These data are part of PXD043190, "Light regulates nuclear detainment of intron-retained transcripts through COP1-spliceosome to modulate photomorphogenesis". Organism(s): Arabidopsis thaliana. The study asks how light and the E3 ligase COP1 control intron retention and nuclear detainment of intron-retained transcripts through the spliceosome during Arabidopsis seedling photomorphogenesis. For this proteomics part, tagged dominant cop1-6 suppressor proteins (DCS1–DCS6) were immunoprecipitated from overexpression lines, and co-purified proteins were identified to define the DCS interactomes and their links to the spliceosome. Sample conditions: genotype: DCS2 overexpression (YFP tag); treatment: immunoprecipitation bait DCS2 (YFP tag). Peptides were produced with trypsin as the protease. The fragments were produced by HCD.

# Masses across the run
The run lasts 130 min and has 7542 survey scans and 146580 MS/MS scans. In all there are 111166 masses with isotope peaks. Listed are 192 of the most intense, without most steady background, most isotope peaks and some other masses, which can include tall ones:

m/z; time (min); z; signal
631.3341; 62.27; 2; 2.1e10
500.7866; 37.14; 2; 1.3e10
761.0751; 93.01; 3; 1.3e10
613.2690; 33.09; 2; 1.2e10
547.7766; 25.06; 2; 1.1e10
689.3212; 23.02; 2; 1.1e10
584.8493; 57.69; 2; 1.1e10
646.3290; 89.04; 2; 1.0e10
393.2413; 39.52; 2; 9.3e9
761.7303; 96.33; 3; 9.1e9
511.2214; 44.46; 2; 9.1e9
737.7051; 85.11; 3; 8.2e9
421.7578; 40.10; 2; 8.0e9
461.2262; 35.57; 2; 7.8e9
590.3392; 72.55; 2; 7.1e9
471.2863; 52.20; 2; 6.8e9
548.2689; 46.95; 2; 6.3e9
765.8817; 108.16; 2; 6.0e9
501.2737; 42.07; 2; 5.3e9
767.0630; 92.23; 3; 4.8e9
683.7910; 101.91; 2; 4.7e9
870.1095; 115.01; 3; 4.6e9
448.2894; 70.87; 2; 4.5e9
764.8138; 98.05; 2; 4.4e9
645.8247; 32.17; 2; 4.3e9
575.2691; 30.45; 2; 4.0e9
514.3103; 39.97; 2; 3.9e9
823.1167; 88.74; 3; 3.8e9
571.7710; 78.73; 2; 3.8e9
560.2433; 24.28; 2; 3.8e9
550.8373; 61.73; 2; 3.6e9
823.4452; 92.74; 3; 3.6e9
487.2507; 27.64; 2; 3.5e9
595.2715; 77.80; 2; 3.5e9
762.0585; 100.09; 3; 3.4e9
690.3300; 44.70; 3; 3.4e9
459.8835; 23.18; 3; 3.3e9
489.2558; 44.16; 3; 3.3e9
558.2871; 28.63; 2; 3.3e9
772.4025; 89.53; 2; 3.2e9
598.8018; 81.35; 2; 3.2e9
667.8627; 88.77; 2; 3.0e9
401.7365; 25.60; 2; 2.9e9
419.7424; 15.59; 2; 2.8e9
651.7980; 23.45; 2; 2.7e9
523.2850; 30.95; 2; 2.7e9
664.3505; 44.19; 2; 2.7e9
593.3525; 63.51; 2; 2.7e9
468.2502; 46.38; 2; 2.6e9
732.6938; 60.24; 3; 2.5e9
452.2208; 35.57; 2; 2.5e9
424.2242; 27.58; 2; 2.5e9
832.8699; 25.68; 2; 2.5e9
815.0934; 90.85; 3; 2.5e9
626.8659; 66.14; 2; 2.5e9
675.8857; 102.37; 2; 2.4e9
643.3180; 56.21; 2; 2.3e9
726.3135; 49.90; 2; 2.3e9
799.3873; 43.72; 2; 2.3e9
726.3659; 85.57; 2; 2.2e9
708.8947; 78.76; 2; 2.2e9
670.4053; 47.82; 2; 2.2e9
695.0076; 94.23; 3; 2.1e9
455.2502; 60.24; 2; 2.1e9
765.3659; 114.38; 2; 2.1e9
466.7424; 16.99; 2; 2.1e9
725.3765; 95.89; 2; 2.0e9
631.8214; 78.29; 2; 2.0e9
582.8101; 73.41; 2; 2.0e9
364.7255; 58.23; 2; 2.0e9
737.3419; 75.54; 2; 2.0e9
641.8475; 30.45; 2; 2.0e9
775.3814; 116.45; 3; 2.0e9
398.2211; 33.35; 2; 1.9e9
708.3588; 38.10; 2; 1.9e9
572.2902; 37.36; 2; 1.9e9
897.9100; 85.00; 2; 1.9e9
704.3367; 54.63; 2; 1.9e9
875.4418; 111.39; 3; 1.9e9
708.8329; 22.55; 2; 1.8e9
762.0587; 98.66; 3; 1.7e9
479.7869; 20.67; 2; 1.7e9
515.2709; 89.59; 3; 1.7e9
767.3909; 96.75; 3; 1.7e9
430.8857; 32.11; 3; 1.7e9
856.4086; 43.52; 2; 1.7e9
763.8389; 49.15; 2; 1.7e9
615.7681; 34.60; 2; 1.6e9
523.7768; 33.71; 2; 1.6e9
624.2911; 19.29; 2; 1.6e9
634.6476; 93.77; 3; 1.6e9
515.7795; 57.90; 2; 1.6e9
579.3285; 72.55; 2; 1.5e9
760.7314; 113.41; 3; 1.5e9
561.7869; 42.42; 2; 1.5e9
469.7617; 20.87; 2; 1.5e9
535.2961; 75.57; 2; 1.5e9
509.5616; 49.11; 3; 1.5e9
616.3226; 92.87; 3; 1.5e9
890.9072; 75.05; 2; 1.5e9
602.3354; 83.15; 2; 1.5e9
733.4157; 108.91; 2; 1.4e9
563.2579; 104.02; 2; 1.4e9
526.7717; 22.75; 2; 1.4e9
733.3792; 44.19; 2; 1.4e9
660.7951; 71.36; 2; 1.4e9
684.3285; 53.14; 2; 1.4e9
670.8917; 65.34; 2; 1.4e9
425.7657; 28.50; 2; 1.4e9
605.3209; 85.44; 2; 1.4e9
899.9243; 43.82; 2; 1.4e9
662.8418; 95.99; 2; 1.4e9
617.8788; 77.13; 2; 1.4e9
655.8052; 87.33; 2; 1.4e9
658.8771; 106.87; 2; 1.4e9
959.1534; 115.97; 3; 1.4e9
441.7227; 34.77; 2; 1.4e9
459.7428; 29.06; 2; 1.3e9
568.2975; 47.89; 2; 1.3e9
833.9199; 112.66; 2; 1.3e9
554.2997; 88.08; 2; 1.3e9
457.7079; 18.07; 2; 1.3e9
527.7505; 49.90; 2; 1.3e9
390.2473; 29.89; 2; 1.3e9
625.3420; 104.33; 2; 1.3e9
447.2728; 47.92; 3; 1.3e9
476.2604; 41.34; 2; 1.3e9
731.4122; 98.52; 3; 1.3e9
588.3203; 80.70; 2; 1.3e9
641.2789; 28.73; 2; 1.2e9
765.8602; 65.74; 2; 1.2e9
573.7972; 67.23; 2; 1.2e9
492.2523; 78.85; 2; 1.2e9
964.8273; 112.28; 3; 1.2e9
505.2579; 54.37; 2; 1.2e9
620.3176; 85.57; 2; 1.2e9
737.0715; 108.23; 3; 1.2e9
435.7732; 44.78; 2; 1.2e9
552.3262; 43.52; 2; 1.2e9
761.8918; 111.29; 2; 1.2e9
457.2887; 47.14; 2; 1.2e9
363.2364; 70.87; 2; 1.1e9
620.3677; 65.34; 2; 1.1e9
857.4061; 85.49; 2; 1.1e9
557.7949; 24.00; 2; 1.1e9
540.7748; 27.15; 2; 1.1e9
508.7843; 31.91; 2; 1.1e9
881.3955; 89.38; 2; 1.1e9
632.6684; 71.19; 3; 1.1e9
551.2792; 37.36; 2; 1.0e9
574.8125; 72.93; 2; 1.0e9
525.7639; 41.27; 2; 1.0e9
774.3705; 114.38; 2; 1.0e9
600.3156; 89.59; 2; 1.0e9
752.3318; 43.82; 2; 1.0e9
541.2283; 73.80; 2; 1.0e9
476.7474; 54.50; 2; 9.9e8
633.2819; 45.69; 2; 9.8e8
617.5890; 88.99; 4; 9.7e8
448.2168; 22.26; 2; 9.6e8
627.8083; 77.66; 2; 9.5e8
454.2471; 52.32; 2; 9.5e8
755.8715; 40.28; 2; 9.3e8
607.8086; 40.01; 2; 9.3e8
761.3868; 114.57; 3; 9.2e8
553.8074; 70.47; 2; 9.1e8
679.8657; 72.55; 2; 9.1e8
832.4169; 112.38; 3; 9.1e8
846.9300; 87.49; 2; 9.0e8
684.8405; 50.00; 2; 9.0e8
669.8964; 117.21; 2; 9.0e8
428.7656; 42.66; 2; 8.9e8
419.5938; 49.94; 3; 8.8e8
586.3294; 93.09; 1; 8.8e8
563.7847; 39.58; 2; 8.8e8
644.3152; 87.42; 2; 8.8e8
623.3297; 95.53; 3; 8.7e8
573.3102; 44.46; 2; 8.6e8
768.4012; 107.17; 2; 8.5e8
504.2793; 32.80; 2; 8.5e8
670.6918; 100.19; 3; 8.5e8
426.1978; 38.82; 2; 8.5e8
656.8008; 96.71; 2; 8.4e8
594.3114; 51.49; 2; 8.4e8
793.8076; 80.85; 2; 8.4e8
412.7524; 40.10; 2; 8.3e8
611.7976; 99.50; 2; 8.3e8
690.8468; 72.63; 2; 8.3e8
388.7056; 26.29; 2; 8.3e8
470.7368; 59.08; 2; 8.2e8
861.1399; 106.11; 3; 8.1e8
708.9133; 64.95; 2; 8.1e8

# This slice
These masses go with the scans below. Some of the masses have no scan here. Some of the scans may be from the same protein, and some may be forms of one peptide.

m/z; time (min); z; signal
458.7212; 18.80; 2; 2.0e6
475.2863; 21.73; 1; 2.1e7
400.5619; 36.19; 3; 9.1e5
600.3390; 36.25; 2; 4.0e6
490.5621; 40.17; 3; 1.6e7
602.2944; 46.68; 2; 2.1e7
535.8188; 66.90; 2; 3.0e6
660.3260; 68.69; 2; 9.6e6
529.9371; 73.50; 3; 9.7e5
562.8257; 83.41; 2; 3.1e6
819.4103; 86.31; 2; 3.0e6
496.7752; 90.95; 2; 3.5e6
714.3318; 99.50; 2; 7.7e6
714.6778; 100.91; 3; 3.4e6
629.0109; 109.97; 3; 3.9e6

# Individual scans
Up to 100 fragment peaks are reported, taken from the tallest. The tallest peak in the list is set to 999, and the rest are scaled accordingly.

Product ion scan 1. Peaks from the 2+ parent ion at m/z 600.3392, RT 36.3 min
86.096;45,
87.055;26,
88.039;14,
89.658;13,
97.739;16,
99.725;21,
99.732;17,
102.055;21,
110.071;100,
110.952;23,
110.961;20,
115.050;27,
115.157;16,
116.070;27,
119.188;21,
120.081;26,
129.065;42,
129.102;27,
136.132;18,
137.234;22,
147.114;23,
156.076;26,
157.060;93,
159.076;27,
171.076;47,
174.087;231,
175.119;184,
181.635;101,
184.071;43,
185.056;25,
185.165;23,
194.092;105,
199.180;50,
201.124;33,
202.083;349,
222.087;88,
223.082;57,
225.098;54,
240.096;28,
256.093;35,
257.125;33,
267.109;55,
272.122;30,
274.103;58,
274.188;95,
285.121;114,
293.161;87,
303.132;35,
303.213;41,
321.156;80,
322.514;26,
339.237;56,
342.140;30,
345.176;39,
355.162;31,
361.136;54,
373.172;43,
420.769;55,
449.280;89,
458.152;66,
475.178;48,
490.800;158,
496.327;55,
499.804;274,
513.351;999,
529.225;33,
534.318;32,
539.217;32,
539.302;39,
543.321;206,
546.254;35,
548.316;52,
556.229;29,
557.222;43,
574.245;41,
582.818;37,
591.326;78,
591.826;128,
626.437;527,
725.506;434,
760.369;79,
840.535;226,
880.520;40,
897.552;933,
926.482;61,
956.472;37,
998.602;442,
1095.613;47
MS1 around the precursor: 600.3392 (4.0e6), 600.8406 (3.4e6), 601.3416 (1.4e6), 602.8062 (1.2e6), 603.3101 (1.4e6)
Assignments: 86.096 imm. L/I, 87.055 a1, 88.039 imm. D, 174.087 a2, 175.119 y1, 184.071 b2-H2O, 185.056 b2-NH3, 202.083 b2, 274.188 y2, 285.121 b3-H2O, 303.132 b3, 339.237 internal PLK, 449.280 y8++, 490.800 y9-H2O++, 499.804 y9++, 534.318 y10-H2O++, 543.321 y10++, 591.826 prec-NH3++, 880.520 y8-NH3, 897.552 y8, 998.602 y9
Leading candidate: NSTDPLKLGVR
Reliability: 98%
Lower-ranked matches: none close
Source protein: Protoporphyrinogen oxidase 1, chloroplastic (PPOX1, P55826)

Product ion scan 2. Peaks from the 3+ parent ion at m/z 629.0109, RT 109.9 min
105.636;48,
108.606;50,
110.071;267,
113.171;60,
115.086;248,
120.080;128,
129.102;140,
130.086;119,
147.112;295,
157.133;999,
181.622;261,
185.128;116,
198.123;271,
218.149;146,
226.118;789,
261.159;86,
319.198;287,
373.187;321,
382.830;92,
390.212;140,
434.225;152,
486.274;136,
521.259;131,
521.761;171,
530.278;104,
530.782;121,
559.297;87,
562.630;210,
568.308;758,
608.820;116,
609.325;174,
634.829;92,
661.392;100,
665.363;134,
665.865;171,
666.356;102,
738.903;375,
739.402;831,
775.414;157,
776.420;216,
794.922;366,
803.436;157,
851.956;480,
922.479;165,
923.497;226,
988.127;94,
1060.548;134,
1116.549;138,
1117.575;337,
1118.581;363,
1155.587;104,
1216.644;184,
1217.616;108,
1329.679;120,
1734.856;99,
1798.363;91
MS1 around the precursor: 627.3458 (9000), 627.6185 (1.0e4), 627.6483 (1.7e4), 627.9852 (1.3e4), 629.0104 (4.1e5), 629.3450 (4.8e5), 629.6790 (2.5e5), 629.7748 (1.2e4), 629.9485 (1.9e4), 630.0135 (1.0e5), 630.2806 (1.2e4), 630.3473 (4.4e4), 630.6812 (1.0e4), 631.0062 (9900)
Assignments: 110.071 imm. H, 120.080 imm. F, 129.102 y1-H2O, 130.086 y1-NH3, 147.112 y1, 157.133 a2, 185.128 b2, 218.149 y2, 319.198 y3, 373.187 internal PQF, 434.225 y4, 521.761 y9-NH3++, 530.278 y9++, 530.782 y9++ isotope, 775.414 y7, 922.479 y8, 1116.549 y10
Leading candidate: AIPQFLVGHFDILDTAK
Reliability: 99%
Lower-ranked matches: none close
Source protein: Protoporphyrinogen oxidase 1, chloroplastic (PPOX1, P55826)

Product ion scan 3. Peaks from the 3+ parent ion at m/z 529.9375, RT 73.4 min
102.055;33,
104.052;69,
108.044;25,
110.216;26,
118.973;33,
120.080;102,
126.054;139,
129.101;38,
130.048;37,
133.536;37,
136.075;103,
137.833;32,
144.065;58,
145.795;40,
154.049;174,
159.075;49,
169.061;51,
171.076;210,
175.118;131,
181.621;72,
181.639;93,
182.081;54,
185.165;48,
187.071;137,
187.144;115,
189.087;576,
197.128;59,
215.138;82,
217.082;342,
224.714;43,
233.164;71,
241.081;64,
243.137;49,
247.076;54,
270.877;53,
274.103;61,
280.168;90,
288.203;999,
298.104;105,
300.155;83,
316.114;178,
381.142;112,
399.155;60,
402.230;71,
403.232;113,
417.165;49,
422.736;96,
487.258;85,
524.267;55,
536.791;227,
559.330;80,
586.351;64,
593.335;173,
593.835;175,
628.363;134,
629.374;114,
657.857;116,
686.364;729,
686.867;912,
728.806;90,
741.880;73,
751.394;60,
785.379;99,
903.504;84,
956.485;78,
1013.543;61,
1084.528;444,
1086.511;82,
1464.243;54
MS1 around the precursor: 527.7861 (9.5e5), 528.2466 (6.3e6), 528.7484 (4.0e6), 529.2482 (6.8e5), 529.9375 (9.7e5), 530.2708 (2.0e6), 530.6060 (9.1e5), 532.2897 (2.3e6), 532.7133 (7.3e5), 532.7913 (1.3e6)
Assignments: 102.055 imm. E, 159.075 internal EG-CO, 169.061 internal EG-H2O, 175.118 y1, 187.071 internal EG, 189.087 a2, 217.082 b2, 274.103 b3, 280.168 y4++, 288.203 y2, 298.104 internal EGE-H2O, 300.155 internal GEL, 316.114 internal EGE, 403.232 y3, 422.736 y7++, 487.258 y8++, 524.267 prec-NH3+++, 536.791 y9++, 559.330 y4, 593.335 y10++, 593.835 y10++ isotope, 657.857 y11++, 686.364 y12++, 686.867 y12++ isotope, 741.880 y13-H2O++, 956.485 y8-NH3
Leading candidate: SEGELVEAVDRDLR
Reliability: 99%
Lower-ranked matches: none close
Source protein: Protoporphyrinogen oxidase 1, chloroplastic (PPOX1, P55826)

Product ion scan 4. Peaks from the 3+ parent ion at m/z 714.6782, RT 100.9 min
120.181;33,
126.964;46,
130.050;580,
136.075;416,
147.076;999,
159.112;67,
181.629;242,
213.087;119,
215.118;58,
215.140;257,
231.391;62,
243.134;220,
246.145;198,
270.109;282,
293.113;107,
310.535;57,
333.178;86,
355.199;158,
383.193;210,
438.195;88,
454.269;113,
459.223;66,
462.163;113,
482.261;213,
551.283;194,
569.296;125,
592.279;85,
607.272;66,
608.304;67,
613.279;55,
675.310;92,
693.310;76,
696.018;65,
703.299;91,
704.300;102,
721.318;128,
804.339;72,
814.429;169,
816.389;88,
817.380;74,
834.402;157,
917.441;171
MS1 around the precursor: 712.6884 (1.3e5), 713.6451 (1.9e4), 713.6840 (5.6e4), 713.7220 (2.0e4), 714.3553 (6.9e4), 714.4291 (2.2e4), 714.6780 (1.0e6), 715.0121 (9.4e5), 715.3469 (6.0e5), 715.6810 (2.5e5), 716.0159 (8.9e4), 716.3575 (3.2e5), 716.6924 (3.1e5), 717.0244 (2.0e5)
Assignments: 130.050 y1-NH3, 136.075 imm. Y, 147.076 y1, 213.087 internal PD, 215.140 a2, 243.134 b2, 246.145 y2, 270.109 internal PDG, 293.113 internal YE, 333.178 y3, 383.193 internal PDGL, 482.261 internal PDGLV, 569.296 internal PDGLVS, 607.272 b6, 703.299 b7-H2O, 704.300 b7-NH3, 721.318 b7, 814.429 y8, 816.389 b8-H2O, 817.380 b8-NH3, 834.402 b8, 917.441 b9-H2O
Leading candidate: LESGGYNLTYETPDGLVSVQ
Reliability: 90%
Lower-ranked matches: none close
Source protein: Protoporphyrinogen oxidase 1, chloroplastic (PPOX1, P55826)

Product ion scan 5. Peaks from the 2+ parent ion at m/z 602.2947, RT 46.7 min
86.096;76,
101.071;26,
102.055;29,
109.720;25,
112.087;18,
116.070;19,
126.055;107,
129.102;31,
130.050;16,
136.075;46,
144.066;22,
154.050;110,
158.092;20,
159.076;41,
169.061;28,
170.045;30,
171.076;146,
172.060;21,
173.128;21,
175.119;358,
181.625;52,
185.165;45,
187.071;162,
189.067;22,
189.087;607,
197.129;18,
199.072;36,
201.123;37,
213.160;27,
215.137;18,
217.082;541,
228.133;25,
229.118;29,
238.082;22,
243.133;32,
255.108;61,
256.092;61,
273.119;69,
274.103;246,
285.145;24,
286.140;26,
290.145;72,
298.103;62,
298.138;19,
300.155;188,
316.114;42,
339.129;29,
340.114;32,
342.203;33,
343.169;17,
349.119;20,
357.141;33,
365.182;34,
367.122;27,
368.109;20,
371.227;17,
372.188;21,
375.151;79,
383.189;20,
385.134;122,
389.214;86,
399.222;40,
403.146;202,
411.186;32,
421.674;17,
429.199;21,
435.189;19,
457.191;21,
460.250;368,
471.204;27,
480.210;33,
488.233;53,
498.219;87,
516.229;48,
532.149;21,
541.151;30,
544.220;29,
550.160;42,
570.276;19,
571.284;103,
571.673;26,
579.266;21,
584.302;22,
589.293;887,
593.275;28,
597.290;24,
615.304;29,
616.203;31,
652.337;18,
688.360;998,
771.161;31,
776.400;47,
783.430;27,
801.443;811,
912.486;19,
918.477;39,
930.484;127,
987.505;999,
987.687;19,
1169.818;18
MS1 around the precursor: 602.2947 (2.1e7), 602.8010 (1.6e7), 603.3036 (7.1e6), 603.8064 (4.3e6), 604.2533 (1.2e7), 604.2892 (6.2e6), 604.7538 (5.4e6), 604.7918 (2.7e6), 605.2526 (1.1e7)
Against scan 3, the neutral mass is about 384.22 Da lighter. Recurring here: that scan's b2, b3 and y1.
Assignments: 86.096 imm. L/I, 102.055 imm. E, 112.087 imm. R-NH3, 158.092 y1-NH3, 159.076 internal EG-CO, 169.061 internal EG-H2O, 175.119 y1, 185.165 internal LV-CO, 187.071 internal EG, 189.087 a2, 199.072 b2-H2O, 201.123 internal VE-CO, 213.160 internal LV, 215.137 internal EL-CO, 217.082 b2, 229.118 internal VE, 243.133 internal EL, 256.092 b3-H2O, 273.119 y2-NH3, 274.103 b3, 286.140 internal AVD, 290.145 y2, 298.103 internal EGE-H2O, 300.155 internal GEL, 316.114 internal EGE, 342.203 internal ELV, 372.188 y3-NH3, 375.151 a4, 385.134 b4-H2O, 389.214 y3, 399.222 internal GELV, 403.146 b4, 429.199 internal EGEL, 460.250 y4, 488.233 a5, 498.219 b5-H2O, 516.229 b5, 571.284 y5-H2O, 589.293 y5, 597.290 b6-H2O, 688.360 y6, 783.430 y7-H2O, 801.443 y7, 930.484 y8, 987.505 y9
Leading candidate: SEGELVEAVDR
Reliability: 99%
Lower-ranked matches: none close
Source protein: Protoporphyrinogen oxidase 1, chloroplastic (PPOX1, P55826)

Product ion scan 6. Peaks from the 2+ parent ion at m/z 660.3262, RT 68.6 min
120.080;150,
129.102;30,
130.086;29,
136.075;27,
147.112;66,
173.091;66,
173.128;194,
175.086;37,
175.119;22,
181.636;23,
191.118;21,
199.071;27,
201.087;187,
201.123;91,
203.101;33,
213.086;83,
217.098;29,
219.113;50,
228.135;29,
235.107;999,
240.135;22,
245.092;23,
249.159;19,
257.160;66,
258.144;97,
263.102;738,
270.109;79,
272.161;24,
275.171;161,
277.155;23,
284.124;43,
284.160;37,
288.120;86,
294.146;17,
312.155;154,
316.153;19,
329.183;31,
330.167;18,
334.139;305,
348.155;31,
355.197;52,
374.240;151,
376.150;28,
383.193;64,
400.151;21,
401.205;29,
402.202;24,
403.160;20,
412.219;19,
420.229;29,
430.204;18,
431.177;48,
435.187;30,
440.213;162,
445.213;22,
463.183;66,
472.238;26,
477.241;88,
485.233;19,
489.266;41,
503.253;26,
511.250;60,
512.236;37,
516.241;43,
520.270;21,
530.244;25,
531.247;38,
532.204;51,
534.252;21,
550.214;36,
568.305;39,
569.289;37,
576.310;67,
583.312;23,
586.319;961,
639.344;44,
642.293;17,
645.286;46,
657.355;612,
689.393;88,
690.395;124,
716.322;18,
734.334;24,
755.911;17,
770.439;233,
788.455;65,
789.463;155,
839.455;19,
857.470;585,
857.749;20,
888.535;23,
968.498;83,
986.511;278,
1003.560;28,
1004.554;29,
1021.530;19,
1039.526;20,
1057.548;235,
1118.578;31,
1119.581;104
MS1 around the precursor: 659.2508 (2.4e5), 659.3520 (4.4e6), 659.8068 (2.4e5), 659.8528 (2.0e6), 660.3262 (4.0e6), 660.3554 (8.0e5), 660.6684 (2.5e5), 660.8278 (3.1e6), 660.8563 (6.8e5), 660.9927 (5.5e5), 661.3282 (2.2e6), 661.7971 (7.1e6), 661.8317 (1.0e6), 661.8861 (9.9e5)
Assignments: 120.080 imm. F, 129.102 y1-H2O, 130.086 y1-NH3, 147.112 y1, 173.091 internal AE-CO, 173.128 internal SL-CO, 191.118 internal FA-CO, 201.087 internal AE, 201.123 internal SL, 213.086 internal PD, 219.113 internal FA, 228.135 internal VQ, 235.107 a2, 245.092 b2-H2O, 257.160 y2-H2O, 258.144 y2-NH3, 263.102 b2, 270.109 internal AES-H2O, 272.161 internal SLA, 275.171 y2, 284.124 internal APD, 288.120 internal AES, 312.155 internal PDV, 329.183 y6++, 330.167 internal ESL, 334.139 b3, 348.155 internal FAE, 374.240 y3, 383.193 internal APDV, 401.205 internal AESL, 435.187 a4, 440.213 internal PDVQ, 463.183 b4, 472.238 y4-NH3, 489.266 y4, 520.270 y10-H2O++, 532.204 b5-H2O, 550.214 b5, 568.305 y5-H2O, 569.289 y5-NH3, 586.319 y5, 639.344 y6-H2O, 645.286 b6-H2O, 657.355 y6, 716.322 b7-H2O, 734.334 b7, 770.439 y7, 839.455 y8-H2O, 857.470 y8, 968.498 y9-H2O, 986.511 y9, 1057.548 y10
Leading candidate: DFAESLAPDVQK
Reliability: 99%
Lower-ranked matches: none close
Source protein: AP-2 complex subunit alpha-1 (ALPHA-ADR, Q8LPL6) (or a close relative)

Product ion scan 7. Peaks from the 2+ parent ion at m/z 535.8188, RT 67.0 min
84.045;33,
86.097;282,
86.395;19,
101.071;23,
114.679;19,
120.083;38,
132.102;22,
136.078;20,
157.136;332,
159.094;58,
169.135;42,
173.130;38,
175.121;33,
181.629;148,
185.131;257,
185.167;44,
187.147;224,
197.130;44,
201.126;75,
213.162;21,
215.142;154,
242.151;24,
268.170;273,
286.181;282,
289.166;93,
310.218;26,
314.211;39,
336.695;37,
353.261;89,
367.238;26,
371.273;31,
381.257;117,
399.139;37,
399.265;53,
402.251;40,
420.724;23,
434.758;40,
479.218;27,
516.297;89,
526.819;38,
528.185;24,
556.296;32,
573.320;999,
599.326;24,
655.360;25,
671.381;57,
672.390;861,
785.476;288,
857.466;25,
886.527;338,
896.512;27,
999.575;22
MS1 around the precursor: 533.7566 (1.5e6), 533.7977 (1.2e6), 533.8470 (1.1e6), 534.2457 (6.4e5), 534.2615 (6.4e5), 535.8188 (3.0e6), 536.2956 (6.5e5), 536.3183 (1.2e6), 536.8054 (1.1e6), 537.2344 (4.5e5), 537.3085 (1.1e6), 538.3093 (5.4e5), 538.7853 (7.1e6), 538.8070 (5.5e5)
Assignments: 86.097 imm. L/I, 157.136 a2, 175.121 y1, 185.131 b2, 185.167 internal LV-CO, 187.147 internal LT-CO, 197.130 internal LT-H2O, 213.162 internal LV, 215.142 internal LT, 268.170 b3-H2O, 286.181 b3, 289.166 y3, 314.211 internal TLV, 336.695 y7++, 371.273 a4, 381.257 b4-H2O, 399.265 b4, 402.251 y4, 434.758 y9-H2O++, 516.297 y5, 526.819 prec-H2O++, 556.296 y6-NH3, 573.320 y6, 655.360 y7-NH3, 672.390 y7, 785.476 y8, 886.527 y9
Leading candidate: ALTLVGNIGGR
Reliability: 99%
Lower-ranked matches: none close
Source protein: AP-2 complex subunit alpha-1 (ALPHA-ADR, Q8LPL6) (or a close relative)

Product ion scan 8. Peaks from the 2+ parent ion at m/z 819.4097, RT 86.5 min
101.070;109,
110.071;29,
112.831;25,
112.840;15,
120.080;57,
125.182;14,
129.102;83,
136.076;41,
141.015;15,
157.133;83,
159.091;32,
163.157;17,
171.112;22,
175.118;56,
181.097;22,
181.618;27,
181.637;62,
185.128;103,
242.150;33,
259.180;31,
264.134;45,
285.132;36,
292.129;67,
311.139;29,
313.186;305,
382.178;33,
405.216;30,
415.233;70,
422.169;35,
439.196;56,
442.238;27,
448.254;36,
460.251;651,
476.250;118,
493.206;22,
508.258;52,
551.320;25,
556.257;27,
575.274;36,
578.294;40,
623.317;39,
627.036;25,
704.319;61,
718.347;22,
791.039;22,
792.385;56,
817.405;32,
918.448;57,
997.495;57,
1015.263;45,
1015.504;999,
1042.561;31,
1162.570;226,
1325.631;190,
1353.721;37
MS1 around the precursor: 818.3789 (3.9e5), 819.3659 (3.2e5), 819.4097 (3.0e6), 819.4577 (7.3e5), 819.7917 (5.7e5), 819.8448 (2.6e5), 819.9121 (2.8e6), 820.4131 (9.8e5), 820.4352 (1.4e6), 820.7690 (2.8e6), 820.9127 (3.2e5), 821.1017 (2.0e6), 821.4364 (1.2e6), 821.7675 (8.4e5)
Assignments: 101.070 imm. Q, 120.080 imm. F, 136.076 imm. Y, 157.133 a2, 175.118 y1, 185.128 b2, 242.150 internal LQ, 264.134 internal QY-CO, 292.129 internal QY, 311.139 internal YF, 313.186 b3, 439.196 internal QYF, 442.238 y4-H2O, 448.254 a4, 460.251 y4, 476.250 b4, 508.258 y9++, 556.257 internal PTIED, 575.274 y5, 623.317 b5, 704.319 y6, 718.347 y12-H2O++, 817.405 y7, 918.448 y8, 997.495 y9-H2O, 1015.504 y9, 1162.570 y10, 1325.631 y11
Leading candidate: ALQYFPTIEDPSTR
Reliability: 99%
Lower-ranked matches: none close
Source protein: AP-2 complex subunit alpha-1 (ALPHA-ADR, Q8LPL6) (or a close relative)

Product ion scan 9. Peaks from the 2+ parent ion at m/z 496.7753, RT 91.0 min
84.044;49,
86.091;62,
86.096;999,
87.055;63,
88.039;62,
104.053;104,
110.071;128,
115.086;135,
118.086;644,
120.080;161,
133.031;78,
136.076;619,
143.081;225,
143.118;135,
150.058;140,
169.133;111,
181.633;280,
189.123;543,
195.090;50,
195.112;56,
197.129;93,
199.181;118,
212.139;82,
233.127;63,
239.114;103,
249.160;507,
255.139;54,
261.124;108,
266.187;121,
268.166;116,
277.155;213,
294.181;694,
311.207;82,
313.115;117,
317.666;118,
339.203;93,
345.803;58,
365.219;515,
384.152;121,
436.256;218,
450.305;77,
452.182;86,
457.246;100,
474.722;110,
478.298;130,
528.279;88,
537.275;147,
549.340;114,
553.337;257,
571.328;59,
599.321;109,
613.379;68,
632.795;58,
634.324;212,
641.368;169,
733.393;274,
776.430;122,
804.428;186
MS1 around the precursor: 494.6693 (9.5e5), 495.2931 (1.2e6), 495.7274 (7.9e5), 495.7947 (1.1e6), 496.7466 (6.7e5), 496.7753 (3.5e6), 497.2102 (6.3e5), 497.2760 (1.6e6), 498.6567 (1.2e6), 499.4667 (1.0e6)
Assignments: 86.096 imm. L/I, 115.086 internal AA-CO, 118.086 y1, 136.076 imm. Y, 143.081 internal AA, 169.133 internal PV-CO, 189.123 y2, 195.112 internal PP, 197.129 internal PV, 233.127 internal YP-CO, 249.160 a2, 261.124 internal YP, 268.166 internal PVA, 277.155 b2, 294.181 internal PPV, 339.203 internal PVAA, 365.219 internal PPVA, 436.256 internal PPVAA, 457.246 internal YPPV, 537.275 b4, 553.337 y6, 634.324 b5, 733.393 b6, 776.430 a7, 804.428 b7
Leading candidate: LYYPPVAAV
Reliability: 99%
Lower-ranked matches: none close
Source protein: Protoporphyrinogen oxidase 1, chloroplastic (PPOX1, P55826)

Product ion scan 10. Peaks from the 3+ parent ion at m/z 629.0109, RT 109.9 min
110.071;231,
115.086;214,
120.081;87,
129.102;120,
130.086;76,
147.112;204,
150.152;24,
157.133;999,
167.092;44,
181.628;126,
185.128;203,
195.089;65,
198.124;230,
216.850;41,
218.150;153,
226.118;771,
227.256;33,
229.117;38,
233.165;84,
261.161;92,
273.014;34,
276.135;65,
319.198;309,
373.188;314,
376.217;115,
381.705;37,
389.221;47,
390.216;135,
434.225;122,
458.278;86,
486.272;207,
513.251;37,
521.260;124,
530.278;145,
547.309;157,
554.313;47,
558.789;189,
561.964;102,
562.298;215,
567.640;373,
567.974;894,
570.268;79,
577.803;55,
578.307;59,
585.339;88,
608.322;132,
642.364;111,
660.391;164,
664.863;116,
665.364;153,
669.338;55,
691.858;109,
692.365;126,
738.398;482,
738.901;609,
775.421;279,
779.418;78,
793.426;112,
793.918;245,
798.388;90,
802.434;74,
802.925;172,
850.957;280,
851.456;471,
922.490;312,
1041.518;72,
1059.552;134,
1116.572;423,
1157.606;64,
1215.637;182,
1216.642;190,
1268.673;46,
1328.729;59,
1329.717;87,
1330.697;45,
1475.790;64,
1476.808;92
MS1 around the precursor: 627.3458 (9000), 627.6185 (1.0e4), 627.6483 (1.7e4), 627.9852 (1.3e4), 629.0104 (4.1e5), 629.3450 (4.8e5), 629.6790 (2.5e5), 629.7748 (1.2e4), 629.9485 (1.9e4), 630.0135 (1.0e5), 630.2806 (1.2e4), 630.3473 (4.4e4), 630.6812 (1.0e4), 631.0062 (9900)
Same precursor as scan 2 and at about the same time. Recurring here: that scan's y1, y2, y3, y4, y7, y8, y9++ and y10.
Assignments: 110.071 imm. H, 120.081 imm. F, 129.102 y1-H2O, 130.086 y1-NH3, 147.112 y1, 157.133 a2, 167.092 internal GH-CO, 185.128 b2, 195.089 internal GH, 198.124 internal PQ-CO, 218.150 y2, 226.118 internal PQ, 229.117 internal DI, 233.165 internal FL-CO, 261.161 internal FL, 276.135 internal QF, 319.198 y3, 373.188 internal PQF, 389.221 internal QFL, 434.225 y4, 486.272 internal IPQF, 530.278 y9++, 547.309 y5, 558.789 y10++, 567.640 y15+++, 585.339 internal PQFLV, 608.322 y11++, 642.364 internal PQFLVG, 660.391 y6, 664.863 y12++, 665.364 y12++ isotope, 738.398 y13++, 738.901 y13++ isotope, 775.421 y7, 793.426 y14-H2O++, 793.918 y14-NH3++, 802.434 y14++, 850.957 y15++, 851.456 y15++ isotope, 922.490 y8, 1059.552 y9, 1116.572 y10, 1215.637 y11, 1216.642 y11 isotope, 1328.729 y12, 1475.790 y13
Leading candidate: AIPQFLVGHFDILDTAK
Reliability: 99%
Lower-ranked matches: none close
Source protein: Protoporphyrinogen oxidase 1, chloroplastic (PPOX1, P55826)

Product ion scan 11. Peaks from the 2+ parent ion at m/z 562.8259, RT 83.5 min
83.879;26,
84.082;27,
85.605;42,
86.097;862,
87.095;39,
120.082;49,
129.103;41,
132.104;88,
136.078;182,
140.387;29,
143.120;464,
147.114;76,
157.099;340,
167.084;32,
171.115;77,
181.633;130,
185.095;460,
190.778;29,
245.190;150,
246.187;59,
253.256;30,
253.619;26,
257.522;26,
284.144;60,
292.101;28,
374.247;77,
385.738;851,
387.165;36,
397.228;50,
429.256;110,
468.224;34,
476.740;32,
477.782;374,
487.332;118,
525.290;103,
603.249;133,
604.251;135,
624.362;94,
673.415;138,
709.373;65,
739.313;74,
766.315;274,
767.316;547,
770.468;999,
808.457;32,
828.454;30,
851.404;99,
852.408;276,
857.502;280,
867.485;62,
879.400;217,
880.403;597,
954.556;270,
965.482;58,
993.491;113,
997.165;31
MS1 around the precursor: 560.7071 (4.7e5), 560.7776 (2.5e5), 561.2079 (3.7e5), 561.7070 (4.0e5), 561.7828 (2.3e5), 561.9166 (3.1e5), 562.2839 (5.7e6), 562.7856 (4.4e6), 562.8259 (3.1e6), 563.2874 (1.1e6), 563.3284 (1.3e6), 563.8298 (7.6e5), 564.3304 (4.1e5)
Assignments: 84.082 imm. K-NH3, 86.097 imm. L/I, 129.103 y1-H2O, 143.120 a2, 147.114 y1, 157.099 internal PS-CO, 167.084 internal PS-H2O, 171.115 b2, 185.095 internal PS, 246.187 y2, 284.144 internal PW, 374.247 y3, 385.738 y6++, 397.228 internal PWL, 429.256 y7++, 477.782 y8++, 487.332 y4, 525.290 internal PWLQ, 624.362 internal PWLQV, 673.415 y5, 709.373 internal PSPWLQ, 770.468 y6, 857.502 y7, 954.556 y8
Leading candidate: GIPSPWLQVK
Reliability: 99%
Lower-ranked matches: none close
Source protein: AP-2 complex subunit alpha-1 (ALPHA-ADR, Q8LPL6) (or a close relative)

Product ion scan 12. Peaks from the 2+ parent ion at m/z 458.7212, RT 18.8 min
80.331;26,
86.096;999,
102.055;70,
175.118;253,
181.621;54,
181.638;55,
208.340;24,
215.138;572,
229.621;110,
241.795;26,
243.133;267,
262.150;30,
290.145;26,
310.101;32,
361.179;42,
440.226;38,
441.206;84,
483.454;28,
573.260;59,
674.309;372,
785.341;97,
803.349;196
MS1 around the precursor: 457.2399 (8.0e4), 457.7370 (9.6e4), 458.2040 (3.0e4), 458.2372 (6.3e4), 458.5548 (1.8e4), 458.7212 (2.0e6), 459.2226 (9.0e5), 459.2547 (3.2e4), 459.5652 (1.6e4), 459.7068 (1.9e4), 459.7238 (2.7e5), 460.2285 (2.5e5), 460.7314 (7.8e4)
Assignments: 86.096 imm. L/I, 102.055 imm. E, 175.118 y1, 215.138 a2, 229.621 y4++, 243.133 b2, 290.145 y2, 361.179 y3, 440.226 y4-H2O, 573.260 y5, 674.309 y6, 785.341 y7-H2O, 803.349 y7
Leading candidate: IETDPADR
Reliability: 99%
Lower-ranked matches: none close
Source protein: AP-2 complex subunit alpha-1 (ALPHA-ADR, Q8LPL6) (or a close relative)

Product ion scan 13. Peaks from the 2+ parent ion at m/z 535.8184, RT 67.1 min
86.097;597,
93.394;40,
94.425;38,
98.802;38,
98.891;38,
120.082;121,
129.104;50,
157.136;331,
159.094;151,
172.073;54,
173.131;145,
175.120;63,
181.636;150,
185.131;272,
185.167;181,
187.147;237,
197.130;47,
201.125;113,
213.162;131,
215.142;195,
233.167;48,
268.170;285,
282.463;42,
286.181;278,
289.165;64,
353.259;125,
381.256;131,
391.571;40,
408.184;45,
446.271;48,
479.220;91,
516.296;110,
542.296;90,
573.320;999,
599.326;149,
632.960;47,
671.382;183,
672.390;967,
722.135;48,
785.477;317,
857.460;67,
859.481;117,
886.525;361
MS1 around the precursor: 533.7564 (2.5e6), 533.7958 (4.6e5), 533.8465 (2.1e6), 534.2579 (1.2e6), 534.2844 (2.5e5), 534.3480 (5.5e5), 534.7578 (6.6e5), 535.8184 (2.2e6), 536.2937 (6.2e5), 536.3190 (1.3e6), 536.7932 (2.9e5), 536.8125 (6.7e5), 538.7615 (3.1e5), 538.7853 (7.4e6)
Same precursor as scan 7 and at about the same time. Shared peaks include scan 7's b3, y1, y3, y5, y6, y7, y8 and y9.
Assignments: 86.097 imm. L/I, 157.136 a2, 172.073 internal GN, 175.120 y1, 185.131 b2, 185.167 internal LV-CO, 187.147 internal LT-CO, 197.130 internal LT-H2O, 213.162 internal LV, 215.142 internal LT, 268.170 b3-H2O, 286.181 b3, 289.165 y3, 381.256 b4-H2O, 516.296 y5, 573.320 y6, 672.390 y7, 785.477 y8, 886.525 y9
Leading candidate: ALTLVGNIGGR
Reliability: 99%
Lower-ranked matches: none close
Source protein: AP-2 complex subunit alpha-1 (ALPHA-ADR, Q8LPL6) (or a close relative)

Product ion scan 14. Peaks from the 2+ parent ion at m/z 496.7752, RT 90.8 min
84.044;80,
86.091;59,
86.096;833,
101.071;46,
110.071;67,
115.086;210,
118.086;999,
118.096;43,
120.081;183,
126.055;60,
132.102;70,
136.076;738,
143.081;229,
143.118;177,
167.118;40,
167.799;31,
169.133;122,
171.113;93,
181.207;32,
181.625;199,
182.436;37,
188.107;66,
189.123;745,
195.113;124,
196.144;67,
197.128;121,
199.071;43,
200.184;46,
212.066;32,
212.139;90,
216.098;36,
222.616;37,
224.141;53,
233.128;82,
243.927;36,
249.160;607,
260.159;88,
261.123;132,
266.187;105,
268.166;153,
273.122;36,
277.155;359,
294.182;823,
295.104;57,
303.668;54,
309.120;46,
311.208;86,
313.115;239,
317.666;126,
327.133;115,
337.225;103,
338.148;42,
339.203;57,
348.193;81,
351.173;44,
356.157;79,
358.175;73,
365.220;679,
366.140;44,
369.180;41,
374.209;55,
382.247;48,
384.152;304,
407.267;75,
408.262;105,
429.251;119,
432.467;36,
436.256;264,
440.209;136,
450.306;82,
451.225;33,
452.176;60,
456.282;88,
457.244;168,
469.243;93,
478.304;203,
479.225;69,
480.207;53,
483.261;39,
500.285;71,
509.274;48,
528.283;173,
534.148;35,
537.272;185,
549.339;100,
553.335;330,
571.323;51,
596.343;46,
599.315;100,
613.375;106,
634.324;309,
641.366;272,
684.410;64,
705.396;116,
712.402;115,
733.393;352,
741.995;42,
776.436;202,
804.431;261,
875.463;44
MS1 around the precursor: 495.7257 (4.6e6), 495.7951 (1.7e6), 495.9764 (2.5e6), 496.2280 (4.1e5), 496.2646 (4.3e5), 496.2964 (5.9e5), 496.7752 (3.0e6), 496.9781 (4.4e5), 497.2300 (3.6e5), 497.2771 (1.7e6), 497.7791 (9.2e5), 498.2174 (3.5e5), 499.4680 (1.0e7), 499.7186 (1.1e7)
The same precursor as scan 9 and at about the same time. Shared peaks include that scan's b2, b4, b5, b6, b7, y1, y2 and y6.
Assignments: 86.096 imm. L/I, 118.086 y1, 136.076 imm. Y, 171.113 y2-H2O, 189.123 y2, 249.160 a2, 260.159 y3, 268.166 internal PVA, 277.155 b2, 294.182 internal PPV, 339.203 internal PVAA, 358.175 internal YPP, 365.220 internal PPVA, 436.256 internal PPVAA, 456.282 y5, 457.244 internal YPPV, 509.274 a4, 537.272 b4, 553.335 y6, 634.324 b5, 705.396 a6, 733.393 b6, 776.436 a7, 804.431 b7, 875.463 b8
Leading candidate: LYYPPVAAV
Reliability: 99%
Lower-ranked matches: none close
Source protein: Protoporphyrinogen oxidase 1, chloroplastic (PPOX1, P55826)

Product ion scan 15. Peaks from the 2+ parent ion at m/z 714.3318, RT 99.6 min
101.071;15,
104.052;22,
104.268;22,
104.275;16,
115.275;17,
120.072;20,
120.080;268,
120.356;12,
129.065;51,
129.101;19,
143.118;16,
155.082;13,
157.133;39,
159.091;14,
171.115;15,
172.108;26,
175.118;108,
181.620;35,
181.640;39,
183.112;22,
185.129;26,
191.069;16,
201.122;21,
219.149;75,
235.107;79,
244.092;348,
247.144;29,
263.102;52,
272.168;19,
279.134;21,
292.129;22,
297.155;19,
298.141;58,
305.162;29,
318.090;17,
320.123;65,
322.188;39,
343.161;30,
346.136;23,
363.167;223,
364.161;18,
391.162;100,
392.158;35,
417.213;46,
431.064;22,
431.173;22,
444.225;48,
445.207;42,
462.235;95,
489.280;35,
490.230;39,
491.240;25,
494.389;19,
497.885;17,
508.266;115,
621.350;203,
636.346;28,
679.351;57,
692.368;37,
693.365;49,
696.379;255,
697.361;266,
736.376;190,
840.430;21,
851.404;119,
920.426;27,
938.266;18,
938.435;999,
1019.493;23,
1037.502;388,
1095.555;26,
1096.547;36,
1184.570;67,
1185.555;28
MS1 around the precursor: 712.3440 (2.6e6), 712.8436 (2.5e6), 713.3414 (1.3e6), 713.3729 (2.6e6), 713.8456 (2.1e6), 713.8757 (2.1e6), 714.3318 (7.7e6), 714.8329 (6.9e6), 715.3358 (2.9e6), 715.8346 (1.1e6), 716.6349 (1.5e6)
Assignments: 101.071 a2, 120.080 imm. F, 129.065 b2, 159.091 imm. W, 175.118 y1, 219.149 internal FV-CO, 235.107 internal DF-CO, 244.092 b3, 247.144 internal FV, 263.102 internal DF, 305.162 y2-NH3, 318.090 internal SDD, 320.123 internal GDF, 322.188 y2, 363.167 a4, 391.162 b4, 431.173 internal SDDI, 462.235 a5, 490.230 b5, 491.240 y3-NH3, 508.266 y3, 621.350 y4, 736.376 y5, 851.404 y6, 920.426 y7-H2O, 938.435 y7, 1019.493 y8-H2O, 1037.502 y8, 1184.570 y9
Leading candidate: AGDFVSDDIWFR
Reliability: 99%
Lower-ranked matches: none close
Source protein: AP-2 complex subunit alpha-1 (ALPHA-ADR, Q8LPL6) (or a close relative)

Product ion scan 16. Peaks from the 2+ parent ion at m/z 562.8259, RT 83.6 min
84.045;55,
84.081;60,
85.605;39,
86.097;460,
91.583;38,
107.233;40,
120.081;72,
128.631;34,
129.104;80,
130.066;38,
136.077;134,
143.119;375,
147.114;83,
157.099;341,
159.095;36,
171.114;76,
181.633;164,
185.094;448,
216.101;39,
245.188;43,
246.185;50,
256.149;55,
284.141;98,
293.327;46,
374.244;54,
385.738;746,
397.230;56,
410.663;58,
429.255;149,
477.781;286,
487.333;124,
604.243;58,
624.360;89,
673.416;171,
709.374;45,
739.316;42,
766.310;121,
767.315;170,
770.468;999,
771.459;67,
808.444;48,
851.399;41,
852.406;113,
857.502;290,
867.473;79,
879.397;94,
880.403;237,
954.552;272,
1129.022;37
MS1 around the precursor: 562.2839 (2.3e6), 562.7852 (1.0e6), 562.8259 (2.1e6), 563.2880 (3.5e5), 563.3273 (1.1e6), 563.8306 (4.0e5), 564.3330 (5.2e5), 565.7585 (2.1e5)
The same precursor as scan 11 and at about the same time. Shared peaks include that scan's y4, y5, y6, y6++, y7, y7++, y8 and y8++.
Assignments: 84.045 imm. Q-NH3, 84.081 imm. K-NH3, 86.097 imm. L/I, 129.104 y1-H2O, 143.119 a2, 147.114 y1, 157.099 internal PS-CO, 159.095 imm. W, 171.114 b2, 185.094 internal PS, 246.185 y2, 256.149 internal PW-CO, 284.141 internal PW, 374.244 y3, 385.738 y6++, 397.230 internal PWL, 429.255 y7++, 477.781 y8++, 487.333 y4, 624.360 internal PWLQV, 673.416 y5, 709.374 internal PSPWLQ, 770.468 y6, 857.502 y7, 954.552 y8
Leading candidate: GIPSPWLQVK
Reliability: 99%
Lower-ranked matches: none close
Source protein: AP-2 complex subunit alpha-1 (ALPHA-ADR, Q8LPL6) (or a close relative)

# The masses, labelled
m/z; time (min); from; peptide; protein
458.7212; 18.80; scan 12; IETDPADR; ALPHA-ADR (or a close relative)
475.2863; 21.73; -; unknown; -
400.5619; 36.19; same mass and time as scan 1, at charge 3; NSTDPLKLGVR; PPOX1
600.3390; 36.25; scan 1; NSTDPLKLGVR; PPOX1
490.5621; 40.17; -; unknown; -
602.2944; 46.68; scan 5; SEGELVEAVDR; PPOX1
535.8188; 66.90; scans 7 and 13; ALTLVGNIGGR; ALPHA-ADR (or a close relative)
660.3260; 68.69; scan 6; DFAESLAPDVQK; ALPHA-ADR (or a close relative)
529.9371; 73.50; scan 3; SEGELVEAVDRDLR; PPOX1
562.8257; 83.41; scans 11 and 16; GIPSPWLQVK; ALPHA-ADR (or a close relative)
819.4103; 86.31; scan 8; ALQYFPTIEDPSTR; ALPHA-ADR (or a close relative)
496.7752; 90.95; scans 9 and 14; LYYPPVAAV; PPOX1
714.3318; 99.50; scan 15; AGDFVSDDIWFR; ALPHA-ADR (or a close relative)
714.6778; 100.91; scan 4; LESGGYNLTYETPDGLVSVQ; PPOX1
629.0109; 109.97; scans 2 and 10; AIPQFLVGHFDILDTAK; PPOX1

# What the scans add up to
- Scans 1, 2, 3, 4, 5, 9, 10 and 14: 6 peptides of Protoporphyrinogen oxidase 1, chloroplastic (PPOX1, P55826). These scans cover residues 310-329, 360-368, 439-452, 459-469 and 474-490 of its 537 residues.
- Scans 6, 7, 8, 11, 12, 13, 15 and 16: 6 peptides of AP-2 complex subunit alpha-1 (ALPHA-ADR, Q8LPL6). These scans cover residues 125-147, 244-253, 257-270, 442-453 and 938-945 of its 1012 residues. Each could also come from a close relative.